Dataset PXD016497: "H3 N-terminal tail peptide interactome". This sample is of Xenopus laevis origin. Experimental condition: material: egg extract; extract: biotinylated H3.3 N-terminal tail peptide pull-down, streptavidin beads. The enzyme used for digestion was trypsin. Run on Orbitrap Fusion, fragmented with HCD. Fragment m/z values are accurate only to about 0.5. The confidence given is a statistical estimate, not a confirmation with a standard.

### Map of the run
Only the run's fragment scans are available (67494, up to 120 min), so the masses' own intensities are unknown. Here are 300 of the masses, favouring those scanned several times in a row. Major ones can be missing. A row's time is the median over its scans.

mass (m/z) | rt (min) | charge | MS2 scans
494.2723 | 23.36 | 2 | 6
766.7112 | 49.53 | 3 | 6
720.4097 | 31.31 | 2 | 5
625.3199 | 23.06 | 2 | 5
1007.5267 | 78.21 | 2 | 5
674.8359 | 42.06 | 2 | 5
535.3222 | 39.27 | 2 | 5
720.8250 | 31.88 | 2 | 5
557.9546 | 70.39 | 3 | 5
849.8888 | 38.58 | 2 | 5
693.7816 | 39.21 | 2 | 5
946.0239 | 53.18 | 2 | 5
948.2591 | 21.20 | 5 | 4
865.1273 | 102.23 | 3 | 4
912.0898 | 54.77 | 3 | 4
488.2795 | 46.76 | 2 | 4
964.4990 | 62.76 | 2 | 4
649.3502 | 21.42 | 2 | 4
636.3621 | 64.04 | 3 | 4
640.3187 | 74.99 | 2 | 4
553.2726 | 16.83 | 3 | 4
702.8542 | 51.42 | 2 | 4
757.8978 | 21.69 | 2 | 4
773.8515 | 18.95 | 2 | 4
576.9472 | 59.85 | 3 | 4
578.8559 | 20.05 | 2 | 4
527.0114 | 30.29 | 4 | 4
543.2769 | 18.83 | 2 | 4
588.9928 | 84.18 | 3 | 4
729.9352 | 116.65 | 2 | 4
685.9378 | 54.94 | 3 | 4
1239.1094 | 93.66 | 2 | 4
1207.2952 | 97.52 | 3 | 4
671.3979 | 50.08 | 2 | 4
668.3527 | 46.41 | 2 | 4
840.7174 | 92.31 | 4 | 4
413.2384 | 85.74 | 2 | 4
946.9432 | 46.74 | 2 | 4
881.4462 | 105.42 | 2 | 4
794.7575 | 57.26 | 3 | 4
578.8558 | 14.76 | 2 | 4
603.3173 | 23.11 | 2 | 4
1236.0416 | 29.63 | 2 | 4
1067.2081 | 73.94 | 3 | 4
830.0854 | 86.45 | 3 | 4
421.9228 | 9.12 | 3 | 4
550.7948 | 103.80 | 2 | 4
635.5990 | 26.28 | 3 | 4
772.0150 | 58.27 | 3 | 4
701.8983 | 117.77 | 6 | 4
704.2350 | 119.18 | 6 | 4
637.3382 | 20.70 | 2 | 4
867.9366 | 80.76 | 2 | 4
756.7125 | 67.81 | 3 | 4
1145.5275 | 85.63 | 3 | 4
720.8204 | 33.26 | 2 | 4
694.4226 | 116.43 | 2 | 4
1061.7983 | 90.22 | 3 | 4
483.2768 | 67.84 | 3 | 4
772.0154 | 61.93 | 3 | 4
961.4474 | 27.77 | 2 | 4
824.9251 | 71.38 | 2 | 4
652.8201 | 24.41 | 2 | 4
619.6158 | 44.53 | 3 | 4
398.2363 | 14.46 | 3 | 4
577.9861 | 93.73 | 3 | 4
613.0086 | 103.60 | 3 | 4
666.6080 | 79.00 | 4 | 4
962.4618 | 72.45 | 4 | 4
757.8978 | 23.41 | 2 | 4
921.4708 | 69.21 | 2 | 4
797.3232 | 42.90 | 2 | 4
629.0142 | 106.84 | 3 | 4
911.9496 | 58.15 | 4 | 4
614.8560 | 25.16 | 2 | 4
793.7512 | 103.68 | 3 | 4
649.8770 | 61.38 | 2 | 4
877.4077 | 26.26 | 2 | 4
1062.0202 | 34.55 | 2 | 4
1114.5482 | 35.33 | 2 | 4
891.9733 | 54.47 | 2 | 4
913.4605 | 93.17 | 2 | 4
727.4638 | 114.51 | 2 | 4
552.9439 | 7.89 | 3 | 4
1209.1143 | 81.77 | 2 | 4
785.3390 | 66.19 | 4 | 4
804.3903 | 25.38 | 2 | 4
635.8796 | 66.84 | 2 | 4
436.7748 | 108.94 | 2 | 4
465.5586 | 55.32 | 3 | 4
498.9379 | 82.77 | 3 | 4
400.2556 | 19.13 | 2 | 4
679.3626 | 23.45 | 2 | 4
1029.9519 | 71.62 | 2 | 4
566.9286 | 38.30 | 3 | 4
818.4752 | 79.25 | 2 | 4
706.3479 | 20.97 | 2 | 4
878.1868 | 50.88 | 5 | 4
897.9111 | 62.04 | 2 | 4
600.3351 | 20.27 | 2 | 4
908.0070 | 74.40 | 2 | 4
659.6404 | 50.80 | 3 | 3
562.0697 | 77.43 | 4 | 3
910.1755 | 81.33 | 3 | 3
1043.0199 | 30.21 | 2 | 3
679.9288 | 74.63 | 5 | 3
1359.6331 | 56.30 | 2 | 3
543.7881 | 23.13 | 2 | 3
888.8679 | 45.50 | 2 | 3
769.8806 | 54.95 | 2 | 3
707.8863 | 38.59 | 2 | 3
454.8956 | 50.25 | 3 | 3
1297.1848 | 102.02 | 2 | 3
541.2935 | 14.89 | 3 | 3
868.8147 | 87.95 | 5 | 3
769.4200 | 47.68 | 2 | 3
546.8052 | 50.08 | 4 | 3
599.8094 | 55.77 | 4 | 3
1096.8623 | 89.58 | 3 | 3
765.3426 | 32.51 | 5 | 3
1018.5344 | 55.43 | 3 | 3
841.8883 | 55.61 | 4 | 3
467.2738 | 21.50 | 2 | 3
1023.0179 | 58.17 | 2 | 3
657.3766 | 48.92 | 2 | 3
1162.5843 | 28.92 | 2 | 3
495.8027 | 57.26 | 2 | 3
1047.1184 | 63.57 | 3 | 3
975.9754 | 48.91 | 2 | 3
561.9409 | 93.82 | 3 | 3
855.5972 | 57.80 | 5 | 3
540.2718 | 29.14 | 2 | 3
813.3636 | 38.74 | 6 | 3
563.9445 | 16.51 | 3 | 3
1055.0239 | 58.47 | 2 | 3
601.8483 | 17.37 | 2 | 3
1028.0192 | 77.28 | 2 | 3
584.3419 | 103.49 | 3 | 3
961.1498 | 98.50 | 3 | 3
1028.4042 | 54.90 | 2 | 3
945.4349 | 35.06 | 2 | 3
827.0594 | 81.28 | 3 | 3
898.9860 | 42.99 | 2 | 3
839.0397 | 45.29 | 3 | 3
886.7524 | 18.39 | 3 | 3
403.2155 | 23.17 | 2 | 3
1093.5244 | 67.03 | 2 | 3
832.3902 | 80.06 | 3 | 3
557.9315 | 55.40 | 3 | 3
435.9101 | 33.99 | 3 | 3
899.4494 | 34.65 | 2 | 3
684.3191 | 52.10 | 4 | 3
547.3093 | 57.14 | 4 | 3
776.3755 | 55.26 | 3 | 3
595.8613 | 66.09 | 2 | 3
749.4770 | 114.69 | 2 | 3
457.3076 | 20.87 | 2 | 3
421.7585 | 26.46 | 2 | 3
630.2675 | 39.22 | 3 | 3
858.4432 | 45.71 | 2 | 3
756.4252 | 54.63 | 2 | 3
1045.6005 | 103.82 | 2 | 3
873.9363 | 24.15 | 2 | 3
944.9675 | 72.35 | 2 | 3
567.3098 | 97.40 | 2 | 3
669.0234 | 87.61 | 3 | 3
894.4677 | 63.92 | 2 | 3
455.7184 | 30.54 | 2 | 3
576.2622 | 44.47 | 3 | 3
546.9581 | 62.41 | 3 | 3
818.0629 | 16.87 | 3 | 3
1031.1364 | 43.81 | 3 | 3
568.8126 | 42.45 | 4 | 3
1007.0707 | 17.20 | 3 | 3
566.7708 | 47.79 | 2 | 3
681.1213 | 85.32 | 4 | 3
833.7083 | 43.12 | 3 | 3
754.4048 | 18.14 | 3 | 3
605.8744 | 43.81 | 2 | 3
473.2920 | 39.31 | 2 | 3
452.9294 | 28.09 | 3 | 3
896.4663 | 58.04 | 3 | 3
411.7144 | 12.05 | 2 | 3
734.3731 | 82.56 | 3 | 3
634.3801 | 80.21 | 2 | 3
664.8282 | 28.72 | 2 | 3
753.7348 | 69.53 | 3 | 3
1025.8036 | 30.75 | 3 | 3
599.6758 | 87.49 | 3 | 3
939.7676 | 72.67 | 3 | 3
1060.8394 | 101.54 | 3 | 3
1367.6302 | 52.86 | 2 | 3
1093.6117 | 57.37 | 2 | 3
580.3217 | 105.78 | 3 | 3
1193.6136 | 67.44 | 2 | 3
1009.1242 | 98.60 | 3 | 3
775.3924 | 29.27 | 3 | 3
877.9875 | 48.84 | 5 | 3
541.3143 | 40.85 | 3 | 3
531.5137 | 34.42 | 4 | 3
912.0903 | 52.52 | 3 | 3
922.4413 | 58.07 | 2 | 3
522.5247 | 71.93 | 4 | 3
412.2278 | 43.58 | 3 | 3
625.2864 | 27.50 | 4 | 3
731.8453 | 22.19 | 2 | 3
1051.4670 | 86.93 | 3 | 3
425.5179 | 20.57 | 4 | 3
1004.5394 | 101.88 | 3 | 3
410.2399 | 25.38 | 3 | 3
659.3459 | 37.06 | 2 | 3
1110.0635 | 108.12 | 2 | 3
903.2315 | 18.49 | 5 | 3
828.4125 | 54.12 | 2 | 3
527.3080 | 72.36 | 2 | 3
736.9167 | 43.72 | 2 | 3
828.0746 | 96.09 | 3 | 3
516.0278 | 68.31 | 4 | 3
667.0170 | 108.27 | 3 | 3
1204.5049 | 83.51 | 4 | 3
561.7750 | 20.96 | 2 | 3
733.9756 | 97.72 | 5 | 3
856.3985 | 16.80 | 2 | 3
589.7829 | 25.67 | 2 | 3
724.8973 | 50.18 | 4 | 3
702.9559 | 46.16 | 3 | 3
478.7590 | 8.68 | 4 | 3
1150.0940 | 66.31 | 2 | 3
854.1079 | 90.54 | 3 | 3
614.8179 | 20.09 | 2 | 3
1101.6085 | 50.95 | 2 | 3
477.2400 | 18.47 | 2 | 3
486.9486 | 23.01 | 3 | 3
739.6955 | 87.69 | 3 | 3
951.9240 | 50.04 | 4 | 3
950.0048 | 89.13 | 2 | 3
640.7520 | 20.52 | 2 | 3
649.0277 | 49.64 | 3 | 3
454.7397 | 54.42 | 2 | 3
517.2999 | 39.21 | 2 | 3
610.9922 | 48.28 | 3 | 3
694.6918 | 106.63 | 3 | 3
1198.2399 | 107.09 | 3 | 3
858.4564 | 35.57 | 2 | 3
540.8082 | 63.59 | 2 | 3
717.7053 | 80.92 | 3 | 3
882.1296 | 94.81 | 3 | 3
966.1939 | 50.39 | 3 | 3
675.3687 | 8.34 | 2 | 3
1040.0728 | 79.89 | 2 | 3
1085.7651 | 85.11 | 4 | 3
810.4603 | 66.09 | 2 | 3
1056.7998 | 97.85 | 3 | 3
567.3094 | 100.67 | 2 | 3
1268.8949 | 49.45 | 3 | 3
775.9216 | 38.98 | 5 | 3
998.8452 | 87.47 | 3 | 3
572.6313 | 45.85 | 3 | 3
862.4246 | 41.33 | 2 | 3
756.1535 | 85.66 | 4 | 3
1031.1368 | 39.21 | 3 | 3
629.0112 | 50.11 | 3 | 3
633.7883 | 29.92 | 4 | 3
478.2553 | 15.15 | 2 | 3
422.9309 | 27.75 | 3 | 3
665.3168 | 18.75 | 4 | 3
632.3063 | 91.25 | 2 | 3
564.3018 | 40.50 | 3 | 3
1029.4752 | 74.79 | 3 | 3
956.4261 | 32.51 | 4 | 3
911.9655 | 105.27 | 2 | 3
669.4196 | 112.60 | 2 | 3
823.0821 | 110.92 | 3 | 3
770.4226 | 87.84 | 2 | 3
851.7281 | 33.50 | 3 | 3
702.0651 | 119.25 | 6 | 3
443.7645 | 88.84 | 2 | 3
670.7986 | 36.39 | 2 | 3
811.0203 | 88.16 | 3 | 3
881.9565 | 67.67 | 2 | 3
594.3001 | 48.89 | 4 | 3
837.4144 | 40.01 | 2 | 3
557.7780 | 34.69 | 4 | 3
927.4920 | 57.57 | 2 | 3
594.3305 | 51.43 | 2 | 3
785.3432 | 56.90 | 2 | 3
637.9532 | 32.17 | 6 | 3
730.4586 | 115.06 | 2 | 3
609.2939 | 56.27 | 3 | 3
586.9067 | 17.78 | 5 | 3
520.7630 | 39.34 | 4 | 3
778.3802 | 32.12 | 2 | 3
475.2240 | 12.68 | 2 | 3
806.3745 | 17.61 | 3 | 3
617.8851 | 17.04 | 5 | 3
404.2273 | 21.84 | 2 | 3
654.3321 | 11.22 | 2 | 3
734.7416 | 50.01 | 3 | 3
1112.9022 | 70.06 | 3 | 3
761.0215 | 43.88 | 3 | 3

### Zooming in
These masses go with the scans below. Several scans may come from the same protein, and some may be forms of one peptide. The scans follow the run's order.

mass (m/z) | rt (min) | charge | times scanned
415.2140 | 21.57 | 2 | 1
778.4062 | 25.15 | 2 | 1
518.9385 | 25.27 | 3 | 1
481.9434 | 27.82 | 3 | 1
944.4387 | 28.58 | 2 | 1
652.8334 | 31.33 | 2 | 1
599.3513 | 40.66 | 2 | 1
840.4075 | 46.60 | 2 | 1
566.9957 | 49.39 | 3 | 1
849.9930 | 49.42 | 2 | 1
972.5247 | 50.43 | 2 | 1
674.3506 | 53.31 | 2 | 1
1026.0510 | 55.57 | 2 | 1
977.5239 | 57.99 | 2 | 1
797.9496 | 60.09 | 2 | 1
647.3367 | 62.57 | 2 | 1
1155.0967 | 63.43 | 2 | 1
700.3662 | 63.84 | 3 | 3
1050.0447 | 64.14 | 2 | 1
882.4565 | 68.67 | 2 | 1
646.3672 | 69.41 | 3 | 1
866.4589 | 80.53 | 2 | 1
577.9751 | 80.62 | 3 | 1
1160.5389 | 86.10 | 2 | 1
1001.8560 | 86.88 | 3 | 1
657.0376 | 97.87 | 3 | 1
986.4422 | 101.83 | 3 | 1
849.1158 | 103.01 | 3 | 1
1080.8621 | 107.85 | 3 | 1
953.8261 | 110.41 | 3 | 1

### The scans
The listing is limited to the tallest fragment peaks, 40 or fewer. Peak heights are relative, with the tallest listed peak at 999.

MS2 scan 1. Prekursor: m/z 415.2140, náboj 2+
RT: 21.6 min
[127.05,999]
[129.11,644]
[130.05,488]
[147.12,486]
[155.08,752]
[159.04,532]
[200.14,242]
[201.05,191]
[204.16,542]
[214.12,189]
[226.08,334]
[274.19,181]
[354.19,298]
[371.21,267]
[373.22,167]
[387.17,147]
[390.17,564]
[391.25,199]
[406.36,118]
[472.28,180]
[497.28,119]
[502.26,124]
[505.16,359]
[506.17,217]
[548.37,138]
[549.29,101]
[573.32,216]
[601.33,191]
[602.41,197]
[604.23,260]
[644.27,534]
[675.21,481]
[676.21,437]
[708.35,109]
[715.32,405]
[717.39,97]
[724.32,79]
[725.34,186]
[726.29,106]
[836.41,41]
Ions assigned:
mz,ion
147.12,y1 +K
204.16,y2 +G
390.17,y3 +W
505.16,y4 +D
604.23,y5 +V
675.21,y6 +A
387.17,y7(2+) +P
155.08,b2 +GP
226.08,b3 +A
129.11,y1-H2O
373.22,y3-NH3
127.05,a2
406.36,p-H2O(2+)
159.04,imm W
391.25,y3 M+1
ID: GPAVDWGK - 0.99
From: UTP--glucose-1-phosphate uridylyltransferase (XELAEV_18026509mg, A0A974CVQ8)

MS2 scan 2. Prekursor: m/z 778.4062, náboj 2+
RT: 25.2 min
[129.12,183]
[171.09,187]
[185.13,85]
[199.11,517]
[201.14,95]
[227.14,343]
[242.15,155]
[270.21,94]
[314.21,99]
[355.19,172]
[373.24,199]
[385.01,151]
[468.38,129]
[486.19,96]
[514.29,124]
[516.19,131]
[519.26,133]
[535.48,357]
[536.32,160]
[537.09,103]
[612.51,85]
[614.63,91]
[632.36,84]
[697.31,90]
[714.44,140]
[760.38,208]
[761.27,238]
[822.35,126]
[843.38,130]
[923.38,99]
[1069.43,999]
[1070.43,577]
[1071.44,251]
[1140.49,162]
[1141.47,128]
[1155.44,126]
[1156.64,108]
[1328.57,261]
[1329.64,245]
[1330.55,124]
Ions assigned:
mz,ion
514.29,y4
843.38,y7 +SEL
1069.43,y9 +PE
535.48,y9(2+)
1140.49,y10 +A
1328.57,y12 +ST
227.14,b2 +IL
314.21,b3 +S
486.19,b5 +TA
129.12,y1-H2O
199.11,a2
1070.43,y9 M+1
1141.47,y10 M+1
1329.64,y12 M+1
ID: ILSTAPESELEHTK selected as M+1 - 0.95
From: UTP--glucose-1-phosphate uridylyltransferase (XELAEV_18026509mg, A0A974CVQ8)

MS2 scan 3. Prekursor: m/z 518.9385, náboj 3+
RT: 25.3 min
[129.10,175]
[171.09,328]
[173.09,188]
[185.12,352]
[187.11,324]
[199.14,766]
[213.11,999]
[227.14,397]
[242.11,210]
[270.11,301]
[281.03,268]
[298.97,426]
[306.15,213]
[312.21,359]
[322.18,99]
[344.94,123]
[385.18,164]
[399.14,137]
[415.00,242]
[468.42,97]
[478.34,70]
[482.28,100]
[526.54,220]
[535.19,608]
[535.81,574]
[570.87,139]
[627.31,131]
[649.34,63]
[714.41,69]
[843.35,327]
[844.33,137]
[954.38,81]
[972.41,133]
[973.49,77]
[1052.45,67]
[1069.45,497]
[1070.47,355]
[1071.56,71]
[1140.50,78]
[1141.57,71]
Ions assigned:
mz,ion
385.18,y3 +HTK
627.31,y5 +LE
843.35,y7 +SE
972.41,y8 +E
1069.45,y9 +P
535.19,y9(2+)
1140.50,y10 +A
570.87,y10(2+)
227.14,b2 +IL
129.10,y1-H2O
954.38,y8-H2O
1052.45,y9-NH3
199.14,a2
844.33,y7 M+1
973.49,y8 M+1
1070.47,y9 M+1
1141.57,y10 M+1
ID: ILSTAPESELEHTK - 0.70 / ILSTAPESEIEHTK - 0.25
Leucine and isoleucine cannot be told apart here.
From: UTP--glucose-1-phosphate uridylyltransferase (XELAEV_18026509mg, A0A974CVQ8)

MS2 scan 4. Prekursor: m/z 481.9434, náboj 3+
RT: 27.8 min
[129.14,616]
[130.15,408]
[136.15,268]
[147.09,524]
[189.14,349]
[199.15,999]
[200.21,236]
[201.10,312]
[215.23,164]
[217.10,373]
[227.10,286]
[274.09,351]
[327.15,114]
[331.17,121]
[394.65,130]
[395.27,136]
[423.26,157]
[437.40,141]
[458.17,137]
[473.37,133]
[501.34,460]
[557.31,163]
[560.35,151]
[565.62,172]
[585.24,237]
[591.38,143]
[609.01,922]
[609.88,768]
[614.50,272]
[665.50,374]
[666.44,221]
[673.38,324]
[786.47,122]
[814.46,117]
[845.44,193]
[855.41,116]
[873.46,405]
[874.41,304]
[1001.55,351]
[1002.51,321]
Ions assigned:
mz,ion
147.09,y1 +K
560.35,y4 +RQE
673.38,y5 +L
786.47,y6 +I
873.46,y7 +S
437.40,y7(2+)
1001.55,y9 +GA
501.34,y9(2+)
565.62,y10(2+) +E
227.10,b2 +II
585.24,b11(2+)
129.14,y1-H2O
199.15,a2
ID: IISEGASILRQEK - 0.99
From: a variant or close relative of Serine/threonine-protein phosphatase (ppp3cc.S, A0A8J1LBT1)

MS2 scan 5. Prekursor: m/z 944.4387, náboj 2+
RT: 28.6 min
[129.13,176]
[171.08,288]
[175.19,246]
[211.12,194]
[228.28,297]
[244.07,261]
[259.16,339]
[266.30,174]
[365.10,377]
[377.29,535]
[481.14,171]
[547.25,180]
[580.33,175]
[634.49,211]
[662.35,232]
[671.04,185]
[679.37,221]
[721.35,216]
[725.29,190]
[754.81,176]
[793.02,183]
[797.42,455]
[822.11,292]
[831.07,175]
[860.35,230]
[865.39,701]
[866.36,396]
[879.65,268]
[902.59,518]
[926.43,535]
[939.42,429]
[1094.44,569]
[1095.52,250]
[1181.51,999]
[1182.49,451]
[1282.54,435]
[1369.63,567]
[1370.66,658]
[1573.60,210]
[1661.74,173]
Ions assigned:
mz,ion
175.19,y1 +R
377.29,y3 +TT
547.25,y5 +GI
634.49,y6 +S
721.35,y7 +S
865.39,y9 +GS
1094.44,y11 +ND
1181.51,y12 +S
1282.54,y13 +T
1369.63,y14 +S
1573.60,y16 +GF
831.07,y17(2+) +S
228.28,b2 +IN
259.16,y2-NH3
822.11,y17-H2O(2+)
211.12,b2-NH3
679.37,a7
866.36,y9 M+1
1095.52,y11 M+1
1182.49,y12 M+1
ID: INSGFSTSNDGSSSGITTR - 0.99
From: Smoothelin isoform X1 (smtn.L, A0A8J0U6N7)

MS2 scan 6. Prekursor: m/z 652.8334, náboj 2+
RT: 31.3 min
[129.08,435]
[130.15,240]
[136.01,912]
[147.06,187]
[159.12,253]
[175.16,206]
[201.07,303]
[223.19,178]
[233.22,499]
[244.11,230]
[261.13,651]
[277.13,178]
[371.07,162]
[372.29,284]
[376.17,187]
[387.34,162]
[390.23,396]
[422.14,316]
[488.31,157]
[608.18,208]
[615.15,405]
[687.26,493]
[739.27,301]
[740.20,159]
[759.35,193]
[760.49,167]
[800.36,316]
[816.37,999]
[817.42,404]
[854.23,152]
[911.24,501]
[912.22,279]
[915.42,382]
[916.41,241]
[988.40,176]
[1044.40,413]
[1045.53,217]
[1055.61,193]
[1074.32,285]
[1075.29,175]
Ions assigned:
mz,ion
175.16,y1 +R
390.23,y3 +NT
615.15,y5 +PQ
759.35,y7 +GS
816.37,y8 +G
915.42,y9 +V
1044.40,y10 +E
261.13,b2 +LF
244.11,b2-NH3
233.22,a2
372.29,b3-H2O or y3-H2O
817.42,y8 M+1
916.41,y9 M+1
1045.53,y10 M+1
ID: LFEVGGSPQNTR - 0.99
From: a variant or close relative of Serine/threonine-protein phosphatase (ppp3cc.S, A0A8J1LBT1)

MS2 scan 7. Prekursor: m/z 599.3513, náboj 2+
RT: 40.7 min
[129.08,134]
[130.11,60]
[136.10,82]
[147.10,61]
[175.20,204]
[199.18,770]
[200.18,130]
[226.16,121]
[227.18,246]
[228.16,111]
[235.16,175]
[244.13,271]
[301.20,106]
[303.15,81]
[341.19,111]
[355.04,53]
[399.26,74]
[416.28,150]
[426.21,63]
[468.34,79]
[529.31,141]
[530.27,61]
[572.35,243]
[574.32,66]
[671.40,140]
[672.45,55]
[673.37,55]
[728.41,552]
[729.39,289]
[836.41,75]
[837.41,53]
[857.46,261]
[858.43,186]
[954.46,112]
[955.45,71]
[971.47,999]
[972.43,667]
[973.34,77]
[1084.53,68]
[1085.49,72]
Ions assigned:
mz,ion
175.20,y1 +R
303.15,y2 +Q
416.28,y3 +L
529.31,y4 +I
671.40,y6 +AA
728.41,y7 +G
857.46,y8 +E
971.47,y9 +N
1084.53,y10 +I
227.18,b2 +II
341.19,b3 +N
399.26,y3-NH3
954.46,y9-NH3
199.18,a2
530.27,y4 M+1
672.45,y6 M+1
729.39,y7 M+1
858.43,y8 M+1
955.45,y9-NH3 M+1
972.43,y9 M+1
ID: IINEGAAILQR - 0.99
From: Serine/threonine-protein phosphatase (ppp3cc.S, A0A8J1LBT1)

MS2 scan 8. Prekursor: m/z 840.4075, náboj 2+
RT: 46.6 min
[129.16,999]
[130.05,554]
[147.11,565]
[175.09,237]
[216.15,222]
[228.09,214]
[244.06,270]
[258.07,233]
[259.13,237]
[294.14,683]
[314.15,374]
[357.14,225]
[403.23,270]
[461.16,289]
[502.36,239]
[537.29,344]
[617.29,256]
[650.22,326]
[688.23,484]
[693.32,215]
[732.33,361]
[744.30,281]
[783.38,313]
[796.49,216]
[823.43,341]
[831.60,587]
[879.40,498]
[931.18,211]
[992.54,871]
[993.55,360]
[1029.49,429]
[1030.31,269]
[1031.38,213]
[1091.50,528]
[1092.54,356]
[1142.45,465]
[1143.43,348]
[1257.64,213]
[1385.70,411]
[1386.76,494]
Ions assigned:
mz,ion
147.11,y1 +K
403.23,y4 +GQA
502.36,y5 +V
617.29,y6 +D
732.33,y7 +D
879.40,y8 +F
992.54,y9 +L
1091.50,y10 +V
461.16,b4
688.23,b6 +KV
129.16,y1-H2O
314.15,b3-H2O
175.09,a2
783.38,b7-H2O or y14(2+)
831.60,p-H2O(2+)
993.55,y9 M+1
1092.54,y10 M+1
ID: DSEEKVLFDDVGQAK - 0.99
From: Major vault protein (mvp.S, A0A8J1LWL1)

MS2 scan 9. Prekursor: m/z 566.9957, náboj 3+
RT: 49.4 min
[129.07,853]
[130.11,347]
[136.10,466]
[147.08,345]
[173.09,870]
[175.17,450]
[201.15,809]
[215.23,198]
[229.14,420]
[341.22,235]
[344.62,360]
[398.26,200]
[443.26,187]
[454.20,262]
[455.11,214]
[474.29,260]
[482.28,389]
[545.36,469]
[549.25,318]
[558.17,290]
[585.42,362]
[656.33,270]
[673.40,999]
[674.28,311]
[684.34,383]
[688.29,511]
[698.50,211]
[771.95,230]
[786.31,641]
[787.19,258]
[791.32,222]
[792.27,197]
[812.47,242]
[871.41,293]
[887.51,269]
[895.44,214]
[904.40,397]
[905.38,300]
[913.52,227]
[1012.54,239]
Ions assigned:
mz,ion
175.17,y1 +R
474.29,y4 +SVI
545.36,y5 +A
673.40,y6 +Q
887.51,y8 +TI
558.17,y10(2+) +VQ
585.42,b5
684.34,b6 +V
812.47,b7 +Q
913.52,b8 +T
895.44,b8-H2O
656.33,y6-NH3 or a6
786.31,y14(2+) or y7
674.28,y6 M+1
ID: KEVEVVQTIQASVIR - 0.99
From: Major vault protein (mvp.S, A0A8J1LWL1)

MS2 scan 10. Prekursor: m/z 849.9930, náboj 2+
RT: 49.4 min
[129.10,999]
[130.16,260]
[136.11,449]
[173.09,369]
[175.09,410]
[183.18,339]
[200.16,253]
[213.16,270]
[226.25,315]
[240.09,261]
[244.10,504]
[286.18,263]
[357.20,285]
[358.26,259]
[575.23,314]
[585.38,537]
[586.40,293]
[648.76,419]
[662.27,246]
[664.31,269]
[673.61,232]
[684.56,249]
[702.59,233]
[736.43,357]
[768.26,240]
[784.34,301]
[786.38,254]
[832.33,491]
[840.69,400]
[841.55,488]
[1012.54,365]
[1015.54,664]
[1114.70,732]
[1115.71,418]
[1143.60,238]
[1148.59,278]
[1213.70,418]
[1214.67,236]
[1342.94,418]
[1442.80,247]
Same neutral mass as scan 9, at another charge and at about the same time. Recurring here: scan 9's b5, b6 and y1.
Ions assigned:
mz,ion
175.09,y1 +R
786.38,y7
1015.54,y9 +QT
1114.70,y10 +V
1213.70,y11 +V
1342.94,y12 +E
357.20,b3 +KEV
585.38,b5 +EV
684.56,b6 +V
240.09,b2-H2O
840.69,p-H2O(2+)
1115.71,y10 M+1
1214.67,y11 M+1
ID: KEVEVVQTIQASVIR - 0.99
From: Major vault protein (mvp.S, A0A8J1LWL1)

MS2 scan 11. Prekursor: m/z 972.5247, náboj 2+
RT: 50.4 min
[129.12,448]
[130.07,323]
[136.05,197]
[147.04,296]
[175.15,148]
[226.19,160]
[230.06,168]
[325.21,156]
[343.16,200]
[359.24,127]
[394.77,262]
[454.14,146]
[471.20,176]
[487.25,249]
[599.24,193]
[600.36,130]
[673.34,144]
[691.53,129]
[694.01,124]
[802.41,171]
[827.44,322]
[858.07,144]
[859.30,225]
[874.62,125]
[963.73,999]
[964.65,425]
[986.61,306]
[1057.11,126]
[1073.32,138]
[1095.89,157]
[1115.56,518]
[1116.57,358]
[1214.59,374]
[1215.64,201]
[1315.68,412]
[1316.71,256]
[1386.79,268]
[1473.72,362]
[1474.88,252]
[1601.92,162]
Ions assigned:
mz,ion
175.15,y1 +R
359.24,y3 +AI
487.25,y4 +K
673.34,y6 +AD
802.41,y7 +E
986.61,y9 +AI
1115.56,y10 +E
1214.59,y11 +V
1315.68,y12 +T
1386.79,y13 +A
694.01,y13(2+)
1473.72,y14 +S
1601.92,y15 +Q
858.07,y16(2+) +L
230.06,b2 +QT
343.16,b3 +L
471.20,b4 +Q
325.21,b3-H2O
454.14,b4-NH3
963.73,p-H2O(2+)
1116.57,y10 M+1
1215.64,y11 M+1
1316.71,y12 M+1
1474.88,y14 M+1
ID: QTLQSATVEAIEADKAIR - 0.99
From: Serine/threonine-protein phosphatase (ppp3cc.S, A0A8J1LBT1)

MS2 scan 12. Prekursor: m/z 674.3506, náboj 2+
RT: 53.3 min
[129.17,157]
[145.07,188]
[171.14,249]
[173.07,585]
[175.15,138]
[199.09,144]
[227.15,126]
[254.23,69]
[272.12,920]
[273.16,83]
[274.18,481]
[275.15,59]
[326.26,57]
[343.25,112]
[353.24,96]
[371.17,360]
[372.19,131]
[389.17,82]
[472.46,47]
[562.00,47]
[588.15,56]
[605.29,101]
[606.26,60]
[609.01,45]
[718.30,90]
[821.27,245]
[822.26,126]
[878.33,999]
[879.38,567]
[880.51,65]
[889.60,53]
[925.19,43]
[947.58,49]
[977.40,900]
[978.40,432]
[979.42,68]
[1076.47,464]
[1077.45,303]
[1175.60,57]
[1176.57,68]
Ions assigned:
mz,ion
175.15,y1 +R
274.18,y2 +V
389.17,y3 +D
605.29,y5 +TD
718.30,y6 +I
821.27,y7 +C
878.33,y8 +G
977.40,y9 +V
1076.47,y10 +V
1175.60,y11 +V
173.07,b2 +TA
272.12,b3 +V
371.17,b4 +V
254.23,b3-H2O
353.24,b4-H2O
145.07,a2
343.25,a4
822.26,y7 M+1
879.38,y8 M+1
978.40,y9 M+1
1077.45,y10 M+1
ID: TAVVVGCITDDVR - 0.99
From: Large ribosomal subunit protein uL15/eL18 domain-containing protein (XELAEV_18035926mg, A0A974CHT5)

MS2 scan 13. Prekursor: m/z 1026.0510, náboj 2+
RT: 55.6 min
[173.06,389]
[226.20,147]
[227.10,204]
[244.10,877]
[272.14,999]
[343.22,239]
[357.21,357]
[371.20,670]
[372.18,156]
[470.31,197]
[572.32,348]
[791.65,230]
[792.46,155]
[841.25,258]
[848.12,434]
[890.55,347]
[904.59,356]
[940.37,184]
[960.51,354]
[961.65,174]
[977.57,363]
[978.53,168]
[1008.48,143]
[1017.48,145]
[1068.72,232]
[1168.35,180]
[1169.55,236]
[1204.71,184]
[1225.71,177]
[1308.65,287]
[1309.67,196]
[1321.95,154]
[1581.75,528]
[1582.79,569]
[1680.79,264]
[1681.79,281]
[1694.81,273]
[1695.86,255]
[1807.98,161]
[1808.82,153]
Compared with scan 12, this peptide measures about 703.40 Da heavier. Shared peaks include that scan's b2, b3 and b4. Shifted by that mass: scan 12's y2 to 977.57 (y8 here), y5 to 1308.65 (y11 here), y8 to 1581.75 (y14 here), y9 to 1680.79 (y15 here).
Ions assigned:
mz,ion
357.21,y3 +IPK
977.57,y8
1308.65,y11 +TDD
1581.75,y14 +GCI
791.65,y14(2+)
1680.79,y15 +V
841.25,y15(2+)
890.55,y16(2+) +V
940.37,y17(2+) +V
173.06,b2 +TA
272.14,b3 +V
371.20,b4 +V
470.31,b5 +V
1694.81,b16
848.12,b16(2+)
1807.98,b17 +I
904.59,b17(2+)
226.20,y2-H2O
227.10,y2-NH3
960.51,y8-NH3
343.22,a4
244.10,y2 or a3
372.18,b4 M+1
961.65,y8-NH3 M+1
978.53,y8 M+1
1309.67,y11 M+1
1582.79,y14 M+1
1681.79,y15 M+1
1695.86,b16 M+1
1808.82,b17 M+1
ID: TAVVVGCITDDVRIHDIPK - 0.90
From: Large ribosomal subunit protein uL15/eL18 domain-containing protein (XELAEV_18035926mg, A0A974CHT5)

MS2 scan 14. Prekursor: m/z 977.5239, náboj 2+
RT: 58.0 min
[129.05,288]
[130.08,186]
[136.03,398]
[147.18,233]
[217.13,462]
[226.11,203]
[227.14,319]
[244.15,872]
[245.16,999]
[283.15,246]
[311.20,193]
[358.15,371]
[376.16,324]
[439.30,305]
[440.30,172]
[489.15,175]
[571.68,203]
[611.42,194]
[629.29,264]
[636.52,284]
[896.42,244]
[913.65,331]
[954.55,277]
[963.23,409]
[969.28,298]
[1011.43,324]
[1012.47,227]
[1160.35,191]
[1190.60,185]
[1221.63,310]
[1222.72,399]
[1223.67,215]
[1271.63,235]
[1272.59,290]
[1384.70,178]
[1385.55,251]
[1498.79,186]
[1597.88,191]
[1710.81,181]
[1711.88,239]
Ions assigned:
mz,ion
147.18,y1 +K
244.15,y2 +P
358.15,y3 +N
896.42,b8
1011.43,b9 +D
571.68,b10(2+) +M
1271.63,b11 +E
636.52,b11(2+)
1384.70,b12 +I
1710.81,b15 +IVN
226.11,y2-H2O
227.14,y2-NH3
439.30,y4-H2O
129.05,a1 or y1-H2O
1012.47,b9 M+1
1711.88,b15 M+1
ID: RLQEANAIDMEIIVNPK - 0.99
From: UTP--glucose-1-phosphate uridylyltransferase (XELAEV_18026509mg, A0A974CVQ8)

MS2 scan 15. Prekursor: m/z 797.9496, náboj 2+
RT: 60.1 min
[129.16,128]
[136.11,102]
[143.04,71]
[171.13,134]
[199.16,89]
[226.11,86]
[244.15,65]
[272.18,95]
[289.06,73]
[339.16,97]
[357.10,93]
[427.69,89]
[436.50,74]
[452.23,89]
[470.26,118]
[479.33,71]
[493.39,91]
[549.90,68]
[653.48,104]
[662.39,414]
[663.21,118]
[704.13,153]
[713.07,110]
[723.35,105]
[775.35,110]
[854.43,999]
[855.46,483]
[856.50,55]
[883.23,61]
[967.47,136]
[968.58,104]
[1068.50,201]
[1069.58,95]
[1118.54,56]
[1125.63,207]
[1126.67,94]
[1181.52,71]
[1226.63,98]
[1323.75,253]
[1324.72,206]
Ions assigned:
mz,ion
289.06,y3 +GGR
854.43,y9
427.69,y9(2+)
967.47,y10 +L
1068.50,y11 +T
1125.63,y12 +G
1226.63,y13 +T
1323.75,y14 +P
662.39,y14(2+)
713.07,y15(2+) +T
171.13,b2 +GL
272.18,b3 +T
470.26,b5 +PT
653.48,y14-H2O(2+)
704.13,y15-H2O(2+)
452.23,b5-H2O
723.35,b8-H2O
143.04,a2
244.15,a3
855.46,y9 M+1
968.58,y10 M+1
1069.58,y11 M+1
1126.67,y12 M+1
1324.72,y14 M+1
ID: GLTPTGTLPQGVLAGGR - 0.99
From: a variant or close relative of Serine/threonine-protein phosphatase (ppp3cc.S, A0A8J1LBT1)

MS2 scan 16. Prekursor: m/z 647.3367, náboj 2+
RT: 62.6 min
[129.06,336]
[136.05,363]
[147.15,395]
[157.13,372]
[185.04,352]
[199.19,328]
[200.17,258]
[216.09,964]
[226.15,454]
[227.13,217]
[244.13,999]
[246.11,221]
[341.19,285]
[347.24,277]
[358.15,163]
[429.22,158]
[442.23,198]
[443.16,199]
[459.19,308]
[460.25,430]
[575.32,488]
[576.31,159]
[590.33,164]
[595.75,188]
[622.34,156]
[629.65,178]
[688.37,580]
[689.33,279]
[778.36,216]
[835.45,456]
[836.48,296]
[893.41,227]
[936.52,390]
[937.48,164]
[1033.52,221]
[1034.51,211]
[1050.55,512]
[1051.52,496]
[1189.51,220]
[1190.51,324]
Ions assigned:
mz,ion
147.15,y1 +K
246.11,y2 +V
347.24,y3 +T
460.25,y4 +L
575.32,y5 +D
688.37,y6 +L
835.45,y7 +F
936.52,y8 +T
1050.55,y9 +N
590.33,y10(2+) +E
244.13,b2 +NE
358.15,b3 +N
459.19,b4 +T
129.06,y1-H2O
1033.52,y9-NH3
226.15,b2-H2O
341.19,b3-NH3
216.09,a2
442.23,b4-NH3 or y4-H2O
576.31,y5 M+1
689.33,y6 M+1
836.48,y7 M+1
937.48,y8 M+1
ID: NENTFLDLTVK - 0.99
From: UTP--glucose-1-phosphate uridylyltransferase (XELAEV_18026509mg, A0A974CVQ8)

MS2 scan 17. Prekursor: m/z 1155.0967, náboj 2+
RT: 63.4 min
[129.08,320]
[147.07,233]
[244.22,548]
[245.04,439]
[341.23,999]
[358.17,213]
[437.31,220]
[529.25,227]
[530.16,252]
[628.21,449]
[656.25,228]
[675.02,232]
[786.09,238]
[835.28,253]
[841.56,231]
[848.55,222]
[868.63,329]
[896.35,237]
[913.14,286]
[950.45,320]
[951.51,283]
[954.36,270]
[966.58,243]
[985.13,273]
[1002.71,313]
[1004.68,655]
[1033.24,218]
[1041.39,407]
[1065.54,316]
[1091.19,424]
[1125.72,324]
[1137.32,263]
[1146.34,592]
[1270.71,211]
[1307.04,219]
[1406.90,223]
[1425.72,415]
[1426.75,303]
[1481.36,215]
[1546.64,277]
Ions assigned:
mz,ion
147.07,y1 +K
244.22,y2 +P
341.23,y3 +P
868.63,y8
1425.72,y13
841.56,y16(2+) +AGK
628.21,b6
786.09,b15(2+)
985.13,b19(2+)
129.08,y1-H2O
1146.34,p-H2O(2+)
1426.75,y13 M+1
ID: AAVAWEAGKPLSMEEVEVAPPK - 0.90
From: S-(hydroxymethyl)glutathione dehydrogenase (adh5.L, Q4V813)

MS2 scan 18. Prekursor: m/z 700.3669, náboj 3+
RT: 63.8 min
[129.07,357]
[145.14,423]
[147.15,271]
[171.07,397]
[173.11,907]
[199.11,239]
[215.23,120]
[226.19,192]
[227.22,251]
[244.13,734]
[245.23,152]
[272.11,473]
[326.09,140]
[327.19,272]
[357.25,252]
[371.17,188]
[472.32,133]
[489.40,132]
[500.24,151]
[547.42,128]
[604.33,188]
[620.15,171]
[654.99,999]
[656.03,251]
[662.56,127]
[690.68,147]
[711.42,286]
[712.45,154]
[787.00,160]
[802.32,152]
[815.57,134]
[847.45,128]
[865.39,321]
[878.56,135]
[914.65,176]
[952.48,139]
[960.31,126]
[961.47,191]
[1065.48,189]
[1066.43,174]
Against scan 13, the neutral mass is about 47.99 Da heavier. Recurring here: scan 13's b2, b3, b4 and y3. Moved by the same mass, divided by the ion's charge: that scan's y14(2+) to 815.57, y15(2+) to 865.39, y16(2+) to 914.65.
Ions assigned:
mz,ion
147.15,y1 +K
244.13,y2 +P
357.25,y3 +I
472.32,y4 +D
878.56,y7 +RIH
489.40,y8(2+) +V
604.33,y10(2+) +DD
654.99,y11(2+) +T
711.42,y12(2+) +I
787.00,y13(2+) +C(triox)
815.57,y14(2+) +G
865.39,y15(2+) +V
914.65,y16(2+) +V
173.11,b2 +TA
272.11,b3 +V
371.17,b4 +V
129.07,y1-H2O
226.19,y2-H2O
145.14,a2
ID: TAVVVGC(triox)ITDDVRIHDIPK - 0.90
From: Large ribosomal subunit protein uL15/eL18 domain-containing protein (XELAEV_18035926mg, A0A974CHT5)

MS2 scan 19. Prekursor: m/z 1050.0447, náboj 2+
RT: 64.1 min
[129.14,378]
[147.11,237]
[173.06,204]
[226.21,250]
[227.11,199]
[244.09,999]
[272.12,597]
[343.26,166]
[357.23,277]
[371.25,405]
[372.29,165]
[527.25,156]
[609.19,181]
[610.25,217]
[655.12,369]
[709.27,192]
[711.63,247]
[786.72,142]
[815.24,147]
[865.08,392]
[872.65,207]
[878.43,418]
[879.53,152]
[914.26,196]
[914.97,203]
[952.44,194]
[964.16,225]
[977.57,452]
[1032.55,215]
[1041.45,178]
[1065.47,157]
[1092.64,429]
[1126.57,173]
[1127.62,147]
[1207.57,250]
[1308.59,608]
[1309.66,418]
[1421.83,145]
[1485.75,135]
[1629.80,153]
The same neutral mass as scan 18, at another charge and at about the same time. Shared peaks include that scan's y1, y3, y7, y11(2+), y12(2+), y13(2+), y14(2+) and y15(2+).
Ions assigned:
mz,ion
147.11,y1 +K
357.23,y3 +IP
609.19,y5 +HD
878.43,y7 +RI
977.57,y8 +V
1092.64,y9 +D
1207.57,y10 +D
1308.59,y11 +T
655.12,y11(2+)
1421.83,y12 +I
711.63,y12(2+)
786.72,y13(2+) +C(triox)
1629.80,y14 +G
815.24,y14(2+)
865.08,y15(2+) +V
964.16,y17(2+) +VV
173.06,b2 +TA
272.12,b3 +V
371.25,b4 +V
527.25,b6 +VG
129.14,y1-H2O
226.21,y2-H2O
343.26,a4
244.09,y2 or a3
879.53,y7 M+1
1309.66,y11 M+1
ID: TAVVVGC(triox)ITDDVRIHDIPK - 0.90
From: Large ribosomal subunit protein uL15/eL18 domain-containing protein (XELAEV_18035926mg, A0A974CHT5)

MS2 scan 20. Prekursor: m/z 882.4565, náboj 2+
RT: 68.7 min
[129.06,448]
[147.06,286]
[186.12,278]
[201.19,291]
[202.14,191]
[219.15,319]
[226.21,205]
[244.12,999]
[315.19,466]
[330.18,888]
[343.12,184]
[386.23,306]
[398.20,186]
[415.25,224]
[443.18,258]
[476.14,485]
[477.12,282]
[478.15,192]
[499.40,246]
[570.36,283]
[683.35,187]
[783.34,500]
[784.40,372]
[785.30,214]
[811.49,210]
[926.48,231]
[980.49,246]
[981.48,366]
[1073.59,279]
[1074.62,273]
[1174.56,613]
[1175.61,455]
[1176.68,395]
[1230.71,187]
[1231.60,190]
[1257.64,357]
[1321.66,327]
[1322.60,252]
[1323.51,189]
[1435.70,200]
Ions assigned:
mz,ion
147.06,y1 +K
244.12,y2 +P
315.19,y3 +A
386.23,y4 +A
499.40,y5 +L
570.36,y6 +A
683.35,y7 +L
811.49,y8 +Q
926.48,y9 +D
1073.59,y10 +F
1174.56,y11 +T
1321.66,y12 +M(ox)
330.18,b4
443.18,b5 +I
129.06,y1-H2O
226.21,y2-H2O
415.25,a5
1175.61,y11 M+1
1322.60,y12 M+1
ID: SGGQIM(ox)TFDQLALAAPK - 0.99
From: Large ribosomal subunit protein uL15/eL18 domain-containing protein (XELAEV_18035926mg, A0A974CHT5)

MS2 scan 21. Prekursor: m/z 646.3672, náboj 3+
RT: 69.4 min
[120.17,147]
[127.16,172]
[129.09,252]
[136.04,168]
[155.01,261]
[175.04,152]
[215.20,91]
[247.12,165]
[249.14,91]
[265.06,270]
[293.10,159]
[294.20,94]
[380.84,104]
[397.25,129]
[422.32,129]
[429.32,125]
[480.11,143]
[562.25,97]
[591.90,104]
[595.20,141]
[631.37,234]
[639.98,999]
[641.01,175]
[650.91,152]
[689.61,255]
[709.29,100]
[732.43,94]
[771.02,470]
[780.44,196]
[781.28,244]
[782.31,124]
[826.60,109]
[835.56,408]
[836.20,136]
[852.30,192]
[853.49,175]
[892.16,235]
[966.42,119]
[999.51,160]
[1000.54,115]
Ions assigned:
mz,ion
175.04,y1 +R
639.98,y11(2+)
689.61,y12(2+) +V
771.02,y13(2+) +Y
835.56,y14(2+) +E
892.16,y15(2+) +I
595.20,y15(3+)
155.01,b2 +GP
397.25,b4 +IE
826.60,y14-H2O(2+)
127.16,a2
136.04,imm Y
ID: GPIEYVPPVEVEVVVRR - 0.99
From: Major vault protein (mvp.S, A0A8J1LWL1)

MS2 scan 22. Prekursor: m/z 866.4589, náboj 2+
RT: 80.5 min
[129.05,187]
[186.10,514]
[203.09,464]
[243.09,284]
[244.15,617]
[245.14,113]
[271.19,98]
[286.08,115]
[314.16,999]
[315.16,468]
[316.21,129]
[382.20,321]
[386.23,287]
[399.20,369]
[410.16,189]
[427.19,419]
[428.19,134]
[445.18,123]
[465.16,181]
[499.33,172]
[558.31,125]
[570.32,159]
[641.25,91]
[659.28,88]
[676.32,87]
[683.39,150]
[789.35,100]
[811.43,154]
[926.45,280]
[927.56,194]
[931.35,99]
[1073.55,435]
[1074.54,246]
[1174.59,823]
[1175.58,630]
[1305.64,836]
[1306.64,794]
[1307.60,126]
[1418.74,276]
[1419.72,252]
Ions assigned:
mz,ion
244.15,y2 +PK
386.23,y4 +AA
499.33,y5 +L
570.32,y6 +A
683.39,y7 +L
811.43,y8 +Q
926.45,y9 +D
1073.55,y10 +F
1174.59,y11 +T
1305.64,y12 +M
1418.74,y13 +I
129.05,b2 +AG
186.10,b3 +G
314.16,b4 +Q
427.19,b5 +I
558.31,b6 +M
659.28,b7 +T
410.16,b5-NH3
641.25,b7-H2O
789.35,b8-NH3
286.08,a4
399.20,a5
428.19,b5 M+1
927.56,y9 M+1
1074.54,y10 M+1
1175.58,y11 M+1
1306.64,y12 M+1
1419.72,y13 M+1
ID: AGGQIMTFDQLALAAPK - 0.99
From: a variant or close relative of Large ribosomal subunit protein uL15/eL18 domain-containing protein (XELAEV_18035926mg, A0A974CHT5)

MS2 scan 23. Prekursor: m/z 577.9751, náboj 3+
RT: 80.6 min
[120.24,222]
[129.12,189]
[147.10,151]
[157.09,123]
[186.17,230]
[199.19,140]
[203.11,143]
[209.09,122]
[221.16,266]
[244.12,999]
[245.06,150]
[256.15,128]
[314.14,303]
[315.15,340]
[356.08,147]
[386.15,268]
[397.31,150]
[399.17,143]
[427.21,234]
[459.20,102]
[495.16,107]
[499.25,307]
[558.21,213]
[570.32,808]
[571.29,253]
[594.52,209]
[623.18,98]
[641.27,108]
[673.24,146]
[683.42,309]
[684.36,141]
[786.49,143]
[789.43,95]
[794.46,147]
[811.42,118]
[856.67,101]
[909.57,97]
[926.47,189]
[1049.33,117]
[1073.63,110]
The same neutral mass as scan 22, at another charge and at about the same time. Shared peaks include that scan's y2, y4, y5, y6, y7, y8, y9 and y10.
Ions assigned:
mz,ion
147.10,y1 +K
244.12,y2 +P
315.15,y3 +A
386.15,y4 +A
499.25,y5 +L
570.32,y6 +A
683.42,y7 +L
811.42,y8 +Q
926.47,y9 +D
1073.63,y10 +F
129.12,b2 +AG
186.17,b3 +G
314.14,b4 +Q
427.21,b5 +I
558.21,b6 +M
1049.33,b10
794.46,y8-NH3
641.27,b7-H2O
399.17,a5
571.29,y6 M+1
684.36,y7 M+1
ID: AGGQIMTFDQLALAAPK - 0.99
From: a variant or close relative of Large ribosomal subunit protein uL15/eL18 domain-containing protein (XELAEV_18035926mg, A0A974CHT5)

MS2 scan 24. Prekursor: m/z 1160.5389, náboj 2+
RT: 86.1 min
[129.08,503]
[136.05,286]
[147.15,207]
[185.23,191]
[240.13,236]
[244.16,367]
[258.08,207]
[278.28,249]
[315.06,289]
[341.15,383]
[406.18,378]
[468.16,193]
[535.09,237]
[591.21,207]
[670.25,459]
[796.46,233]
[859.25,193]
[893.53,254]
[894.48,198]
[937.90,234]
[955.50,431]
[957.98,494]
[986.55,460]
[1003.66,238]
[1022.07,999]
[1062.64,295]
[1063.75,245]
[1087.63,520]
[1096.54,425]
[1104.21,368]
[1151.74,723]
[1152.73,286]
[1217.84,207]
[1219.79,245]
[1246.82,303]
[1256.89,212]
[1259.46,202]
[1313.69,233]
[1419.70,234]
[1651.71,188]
Ions assigned:
mz,ion
147.15,y1 +K
278.28,y2 +M
406.18,y4 +GA
535.09,y5 +E
1062.64,y9
1246.82,y11 +AI
937.90,y16(2+)
1003.66,y17(2+) +M
1104.21,y20(2+) +SGG
258.08,b3 +(ac)-ASG
315.06,b4 +G
670.25,b7 +MSH
893.53,b16(2+)
957.98,b17(2+) +E
986.55,b18(2+) +G
1022.07,b19(2+) +A
1087.63,b20(2+) +M
129.08,y1-H2O
240.13,b3-H2O
1151.74,p-H2O(2+)
1063.75,y9 M+1
ID: (ac)-ASGGMSHFQEAIREELEGAMK - 0.99
From: UTP--glucose-1-phosphate uridylyltransferase (XELAEV_18026509mg, A0A974CVQ8)

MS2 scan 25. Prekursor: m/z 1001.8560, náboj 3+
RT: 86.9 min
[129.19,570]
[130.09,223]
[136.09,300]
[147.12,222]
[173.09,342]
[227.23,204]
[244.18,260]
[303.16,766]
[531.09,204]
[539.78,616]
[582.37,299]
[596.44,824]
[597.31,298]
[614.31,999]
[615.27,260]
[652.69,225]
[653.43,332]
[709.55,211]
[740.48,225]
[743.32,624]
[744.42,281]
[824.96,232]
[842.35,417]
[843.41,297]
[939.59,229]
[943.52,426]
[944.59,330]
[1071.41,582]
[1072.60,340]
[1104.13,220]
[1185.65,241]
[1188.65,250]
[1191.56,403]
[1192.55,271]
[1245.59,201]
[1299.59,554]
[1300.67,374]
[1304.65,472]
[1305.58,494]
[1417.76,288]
Ions assigned:
mz,ion
303.16,y2 +QR
614.31,y5 +PVD
743.32,y6 +E
842.35,y7 +V
943.52,y8 +T
1071.41,y9 +Q
1299.59,y11 +DI
539.78,b9(2+)
1191.56,b10 +L
596.44,b10(2+)
1304.65,b11 +I
652.69,b11(2+)
1417.76,b12 +I
709.55,b12(2+)
147.12,a2
615.27,y5 M+1
744.42,y6 M+1
944.59,y8 M+1
1072.60,y9 M+1
1192.55,b10 M+1
1300.67,y11 M+1
ID: SSFRFPQNNLIITSVDIQTVEPVDQR - 0.90
From: Major vault protein (mvp.S, A0A8J1LWL1)

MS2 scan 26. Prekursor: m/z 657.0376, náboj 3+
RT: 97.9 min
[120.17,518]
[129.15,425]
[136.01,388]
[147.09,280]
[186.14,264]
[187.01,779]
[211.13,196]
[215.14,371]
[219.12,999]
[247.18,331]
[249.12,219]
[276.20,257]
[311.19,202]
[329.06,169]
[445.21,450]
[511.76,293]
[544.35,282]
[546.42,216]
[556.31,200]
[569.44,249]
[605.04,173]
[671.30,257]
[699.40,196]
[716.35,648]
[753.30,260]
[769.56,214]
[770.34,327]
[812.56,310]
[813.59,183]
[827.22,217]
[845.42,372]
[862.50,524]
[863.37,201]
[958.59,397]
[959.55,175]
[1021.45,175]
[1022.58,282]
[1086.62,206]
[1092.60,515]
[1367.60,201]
Ions assigned:
mz,ion
147.09,y1 +K
445.21,y5
544.35,y6 +V
716.35,y8 +TA
845.42,y9 +E
958.59,y10 +L
1086.62,y11 +Q
215.14,b2 +TL
671.30,b7
770.34,b8 +V
827.22,b17(2+)
862.50,b18(2+) +A
129.15,y1-H2O
699.40,y8-NH3
753.30,b8-NH3
187.01,a2
959.55,y10 M+1
ID: TLDGGLNVIQLETAVGAAVK - 0.99
From: UTP--glucose-1-phosphate uridylyltransferase (XELAEV_18026509mg, A0A974CVQ8)

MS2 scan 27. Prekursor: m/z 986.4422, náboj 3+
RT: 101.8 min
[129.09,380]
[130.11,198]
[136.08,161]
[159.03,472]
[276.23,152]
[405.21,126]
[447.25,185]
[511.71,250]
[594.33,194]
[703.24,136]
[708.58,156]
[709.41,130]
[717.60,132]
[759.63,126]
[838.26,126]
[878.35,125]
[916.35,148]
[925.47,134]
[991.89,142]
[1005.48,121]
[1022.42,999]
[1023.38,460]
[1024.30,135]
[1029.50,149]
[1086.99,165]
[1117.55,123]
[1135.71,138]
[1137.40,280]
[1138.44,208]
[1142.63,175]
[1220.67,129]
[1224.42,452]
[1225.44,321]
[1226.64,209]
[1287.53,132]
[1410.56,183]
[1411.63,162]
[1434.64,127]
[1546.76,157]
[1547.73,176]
Ions assigned:
mz,ion
447.25,y4
594.33,y5 +F
838.26,y7 +ED
925.47,y8 +S
1022.42,y9 +P
511.71,y9(2+)
1137.40,y10 +D
1224.42,y11 +S
1410.56,y12 +W
405.21,b3 +FKE
717.60,b13(2+)
1546.76,b14 +L
129.09,y1-H2O
1005.48,y9-NH3
708.58,b13-H2O(2+)
276.23,b2 or y2
159.03,imm W
1023.38,y9 M+1
1138.44,y10 M+1
1225.44,y11 M+1
1411.63,y12 M+1
1547.73,b14 M+1
ID: FKEPPAFGPMCDLLWSDPSEDFGNEK selected as M+1 - 0.90
From: Serine/threonine-protein phosphatase (ppp3cc.S, A0A8J1LBT1)

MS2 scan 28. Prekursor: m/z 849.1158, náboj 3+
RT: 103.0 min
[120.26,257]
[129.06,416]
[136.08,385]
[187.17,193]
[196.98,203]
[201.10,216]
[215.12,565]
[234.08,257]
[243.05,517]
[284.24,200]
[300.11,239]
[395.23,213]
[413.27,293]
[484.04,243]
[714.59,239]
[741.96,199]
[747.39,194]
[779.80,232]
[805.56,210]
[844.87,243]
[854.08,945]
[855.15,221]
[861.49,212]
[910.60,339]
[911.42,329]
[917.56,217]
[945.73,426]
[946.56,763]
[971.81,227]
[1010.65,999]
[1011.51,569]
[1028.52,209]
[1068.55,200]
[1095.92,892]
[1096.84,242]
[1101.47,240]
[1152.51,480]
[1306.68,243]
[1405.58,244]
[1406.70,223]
Ions assigned:
mz,ion
234.08,y2 +SK
861.49,y8
1306.68,y13
1405.58,y14 +V
854.08,y17(2+) +STI
910.60,y18(2+) +L
945.73,y19(2+) +A
1010.65,y20(2+) +E
1095.92,y22(2+) +GL
1152.51,y23(2+) +L
243.05,b2 +EL
413.27,b4 +LG
129.06,y1-H2O
844.87,y17-H2O(2+)
395.23,b4-H2O
215.12,a2
1406.70,y14 M+1
ID: ELLGLEALSTIVESTGAARAEAESK - 0.99
From: Major vault protein (mvp.S, A0A8J1LWL1)

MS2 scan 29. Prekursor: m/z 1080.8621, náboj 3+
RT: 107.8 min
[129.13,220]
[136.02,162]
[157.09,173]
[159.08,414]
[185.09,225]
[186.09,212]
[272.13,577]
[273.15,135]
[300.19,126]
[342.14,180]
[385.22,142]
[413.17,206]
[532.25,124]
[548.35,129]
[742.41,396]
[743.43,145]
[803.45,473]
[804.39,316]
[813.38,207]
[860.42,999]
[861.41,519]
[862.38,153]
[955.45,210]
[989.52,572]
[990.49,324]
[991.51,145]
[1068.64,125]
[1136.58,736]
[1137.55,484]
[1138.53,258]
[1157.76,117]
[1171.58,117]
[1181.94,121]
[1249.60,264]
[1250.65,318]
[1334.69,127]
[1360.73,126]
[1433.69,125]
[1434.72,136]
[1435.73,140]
Ions assigned:
mz,ion
272.13,y2 +PR
385.22,y3 +I
548.35,y4 +Y
803.45,y7 +PGT
860.42,y8 +G
989.52,y9 +E
1136.58,y10 +F
1249.60,y11 +L
1435.73,y12 +W
185.09,b2 +AL
413.17,b4 +LD
1334.69,b12
1433.69,b13 +V
1181.94,b21-H2O(2+)
742.41,a7
157.09,a2 or y1-H2O
1171.58,b11 or y21(2+)
136.02,imm Y
159.08,imm W
804.39,y7 M+1
861.41,y8 M+1
990.49,y9 M+1
1137.55,y10 M+1
1434.72,b13 M+1
ID: ALLDLEDESGKYVAGDEWLFEGPGTYIPR - 0.99
From: Major vault protein (mvp.S, A0A8J1LWL1)

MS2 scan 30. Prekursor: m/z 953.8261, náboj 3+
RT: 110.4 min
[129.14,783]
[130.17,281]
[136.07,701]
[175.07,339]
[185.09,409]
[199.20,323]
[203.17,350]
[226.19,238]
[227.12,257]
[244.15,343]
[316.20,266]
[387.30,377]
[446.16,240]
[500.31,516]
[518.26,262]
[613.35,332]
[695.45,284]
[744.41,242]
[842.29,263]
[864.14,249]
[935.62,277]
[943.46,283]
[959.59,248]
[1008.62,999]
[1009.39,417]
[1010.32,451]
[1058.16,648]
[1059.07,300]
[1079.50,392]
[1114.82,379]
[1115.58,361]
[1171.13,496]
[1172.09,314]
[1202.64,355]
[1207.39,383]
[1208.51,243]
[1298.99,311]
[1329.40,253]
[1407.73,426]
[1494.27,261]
Ions assigned:
mz,ion
175.07,y1 +R
864.14,y7
1079.50,y10 +AGS
1207.39,y11 +Q
1407.73,y13 +SL
842.29,y15(2+) +LY
943.46,y17(2+) +SN
1058.16,y19(2+) +VM
1114.82,y20(2+) +L
203.17,b2 +TT
518.26,b5 +SDL
316.20,b6(2+) +L
744.41,b7 +L
695.45,y13-H2O(2+)
185.09,b2-H2O
613.35,b6-H2O
1008.62,y9 or y18(2+)
136.07,imm Y
1208.51,y11 M+1
ID: TTSDLLLVMSNLYSLQAGSLTMSEKR selected as M+1 - 0.85
From: UTP--glucose-1-phosphate uridylyltransferase (XELAEV_18026509mg, A0A974CVQ8)

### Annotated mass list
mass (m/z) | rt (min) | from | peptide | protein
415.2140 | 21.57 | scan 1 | GPAVDWGK | UTP--glucose-1-phosphate uridylyltransferase (A0A974CVQ8)
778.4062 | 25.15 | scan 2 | ILSTAPESELEHTK selected as M+1 | UTP--glucose-1-phosphate uridylyltransferase (A0A974CVQ8)
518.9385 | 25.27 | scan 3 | ILSTAPESELEHTK (I or L uncertain) | UTP--glucose-1-phosphate uridylyltransferase (A0A974CVQ8)
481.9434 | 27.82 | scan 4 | IISEGASILRQEK | a variant or close relative of ppp3cc.S
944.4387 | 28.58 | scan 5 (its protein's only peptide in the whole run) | INSGFSTSNDGSSSGITTR | smtn.L (rests on one peptide)
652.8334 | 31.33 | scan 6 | LFEVGGSPQNTR | a variant or close relative of ppp3cc.S
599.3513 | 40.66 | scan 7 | IINEGAAILQR | ppp3cc.S
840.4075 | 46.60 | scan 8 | DSEEKVLFDDVGQAK | mvp.S
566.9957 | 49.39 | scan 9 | KEVEVVQTIQASVIR | mvp.S
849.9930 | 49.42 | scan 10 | KEVEVVQTIQASVIR | mvp.S
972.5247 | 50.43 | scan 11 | QTLQSATVEAIEADKAIR | ppp3cc.S
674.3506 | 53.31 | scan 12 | TAVVVGCITDDVR | Large ribosomal subunit protein uL15/eL18 domain-containing protein (A0A974CHT5)
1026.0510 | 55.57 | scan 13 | TAVVVGCITDDVRIHDIPK | Large ribosomal subunit protein uL15/eL18 domain-containing protein (A0A974CHT5)
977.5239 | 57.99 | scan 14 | RLQEANAIDMEIIVNPK | UTP--glucose-1-phosphate uridylyltransferase (A0A974CVQ8)
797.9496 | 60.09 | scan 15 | GLTPTGTLPQGVLAGGR | a variant or close relative of ppp3cc.S
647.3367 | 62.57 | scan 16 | NENTFLDLTVK | UTP--glucose-1-phosphate uridylyltransferase (A0A974CVQ8)
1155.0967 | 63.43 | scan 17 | AAVAWEAGKPLSMEEVEVAPPK | adh5.L
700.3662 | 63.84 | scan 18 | TAVVVGC(triox)ITDDVRIHDIPK | Large ribosomal subunit protein uL15/eL18 domain-containing protein (A0A974CHT5)
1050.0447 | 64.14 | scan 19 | TAVVVGC(triox)ITDDVRIHDIPK | Large ribosomal subunit protein uL15/eL18 domain-containing protein (A0A974CHT5)
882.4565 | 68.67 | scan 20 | SGGQIM(ox)TFDQLALAAPK | Large ribosomal subunit protein uL15/eL18 domain-containing protein (A0A974CHT5)
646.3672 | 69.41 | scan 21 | GPIEYVPPVEVEVVVRR | mvp.S
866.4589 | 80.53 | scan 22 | AGGQIMTFDQLALAAPK | a variant or close relative of Large ribosomal subunit protein uL15/eL18 domain-containing protein (A0A974CHT5)
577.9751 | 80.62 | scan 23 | AGGQIMTFDQLALAAPK | a variant or close relative of Large ribosomal subunit protein uL15/eL18 domain-containing protein (A0A974CHT5)
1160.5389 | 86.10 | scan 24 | (ac)-ASGGMSHFQEAIREELEGAMK | UTP--glucose-1-phosphate uridylyltransferase (A0A974CVQ8)
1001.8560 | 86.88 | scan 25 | SSFRFPQNNLIITSVDIQTVEPVDQR | mvp.S
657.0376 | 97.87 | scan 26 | TLDGGLNVIQLETAVGAAVK | UTP--glucose-1-phosphate uridylyltransferase (A0A974CVQ8)
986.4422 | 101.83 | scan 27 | FKEPPAFGPMCDLLWSDPSEDFGNEK selected as M+1 | ppp3cc.S
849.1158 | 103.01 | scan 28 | ELLGLEALSTIVESTGAARAEAESK | mvp.S
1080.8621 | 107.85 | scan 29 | ALLDLEDESGKYVAGDEWLFEGPGTYIPR | mvp.S
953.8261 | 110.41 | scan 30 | TTSDLLLVMSNLYSLQAGSLTMSEKR selected as M+1 | UTP--glucose-1-phosphate uridylyltransferase (A0A974CVQ8)

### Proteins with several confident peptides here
- Scans 1, 2, 3, 14, 16, 24, 26 and 30: 7 peptides of UTP--glucose-1-phosphate uridylyltransferase (XELAEV_18026509mg, A0A974CVQ8). These scans cover residues 13-33, 39-52, 70-77, 134-144, 341-377 and 397-422 of its 508 residues.
- Scans 4, 6, 7, 11, 15 and 27: 6 peptides of Serine/threonine-protein phosphatase (ppp3cc.S, A0A8J1LBT1) or of its close relatives.
- Scans 8, 9, 10, 21, 25, 28 and 29: 6 peptides of Major vault protein (mvp.S, A0A8J1LWL1). These scans cover residues 67-81, 124-167, 360-376, 611-636 and 692-716 of its 849 residues.
- Scans 12, 13, 18, 19, 20, 22 and 23: 4 peptides of Large ribosomal subunit protein uL15/eL18 domain-containing protein (XELAEV_18035926mg, A0A974CHT5) or of its close relatives.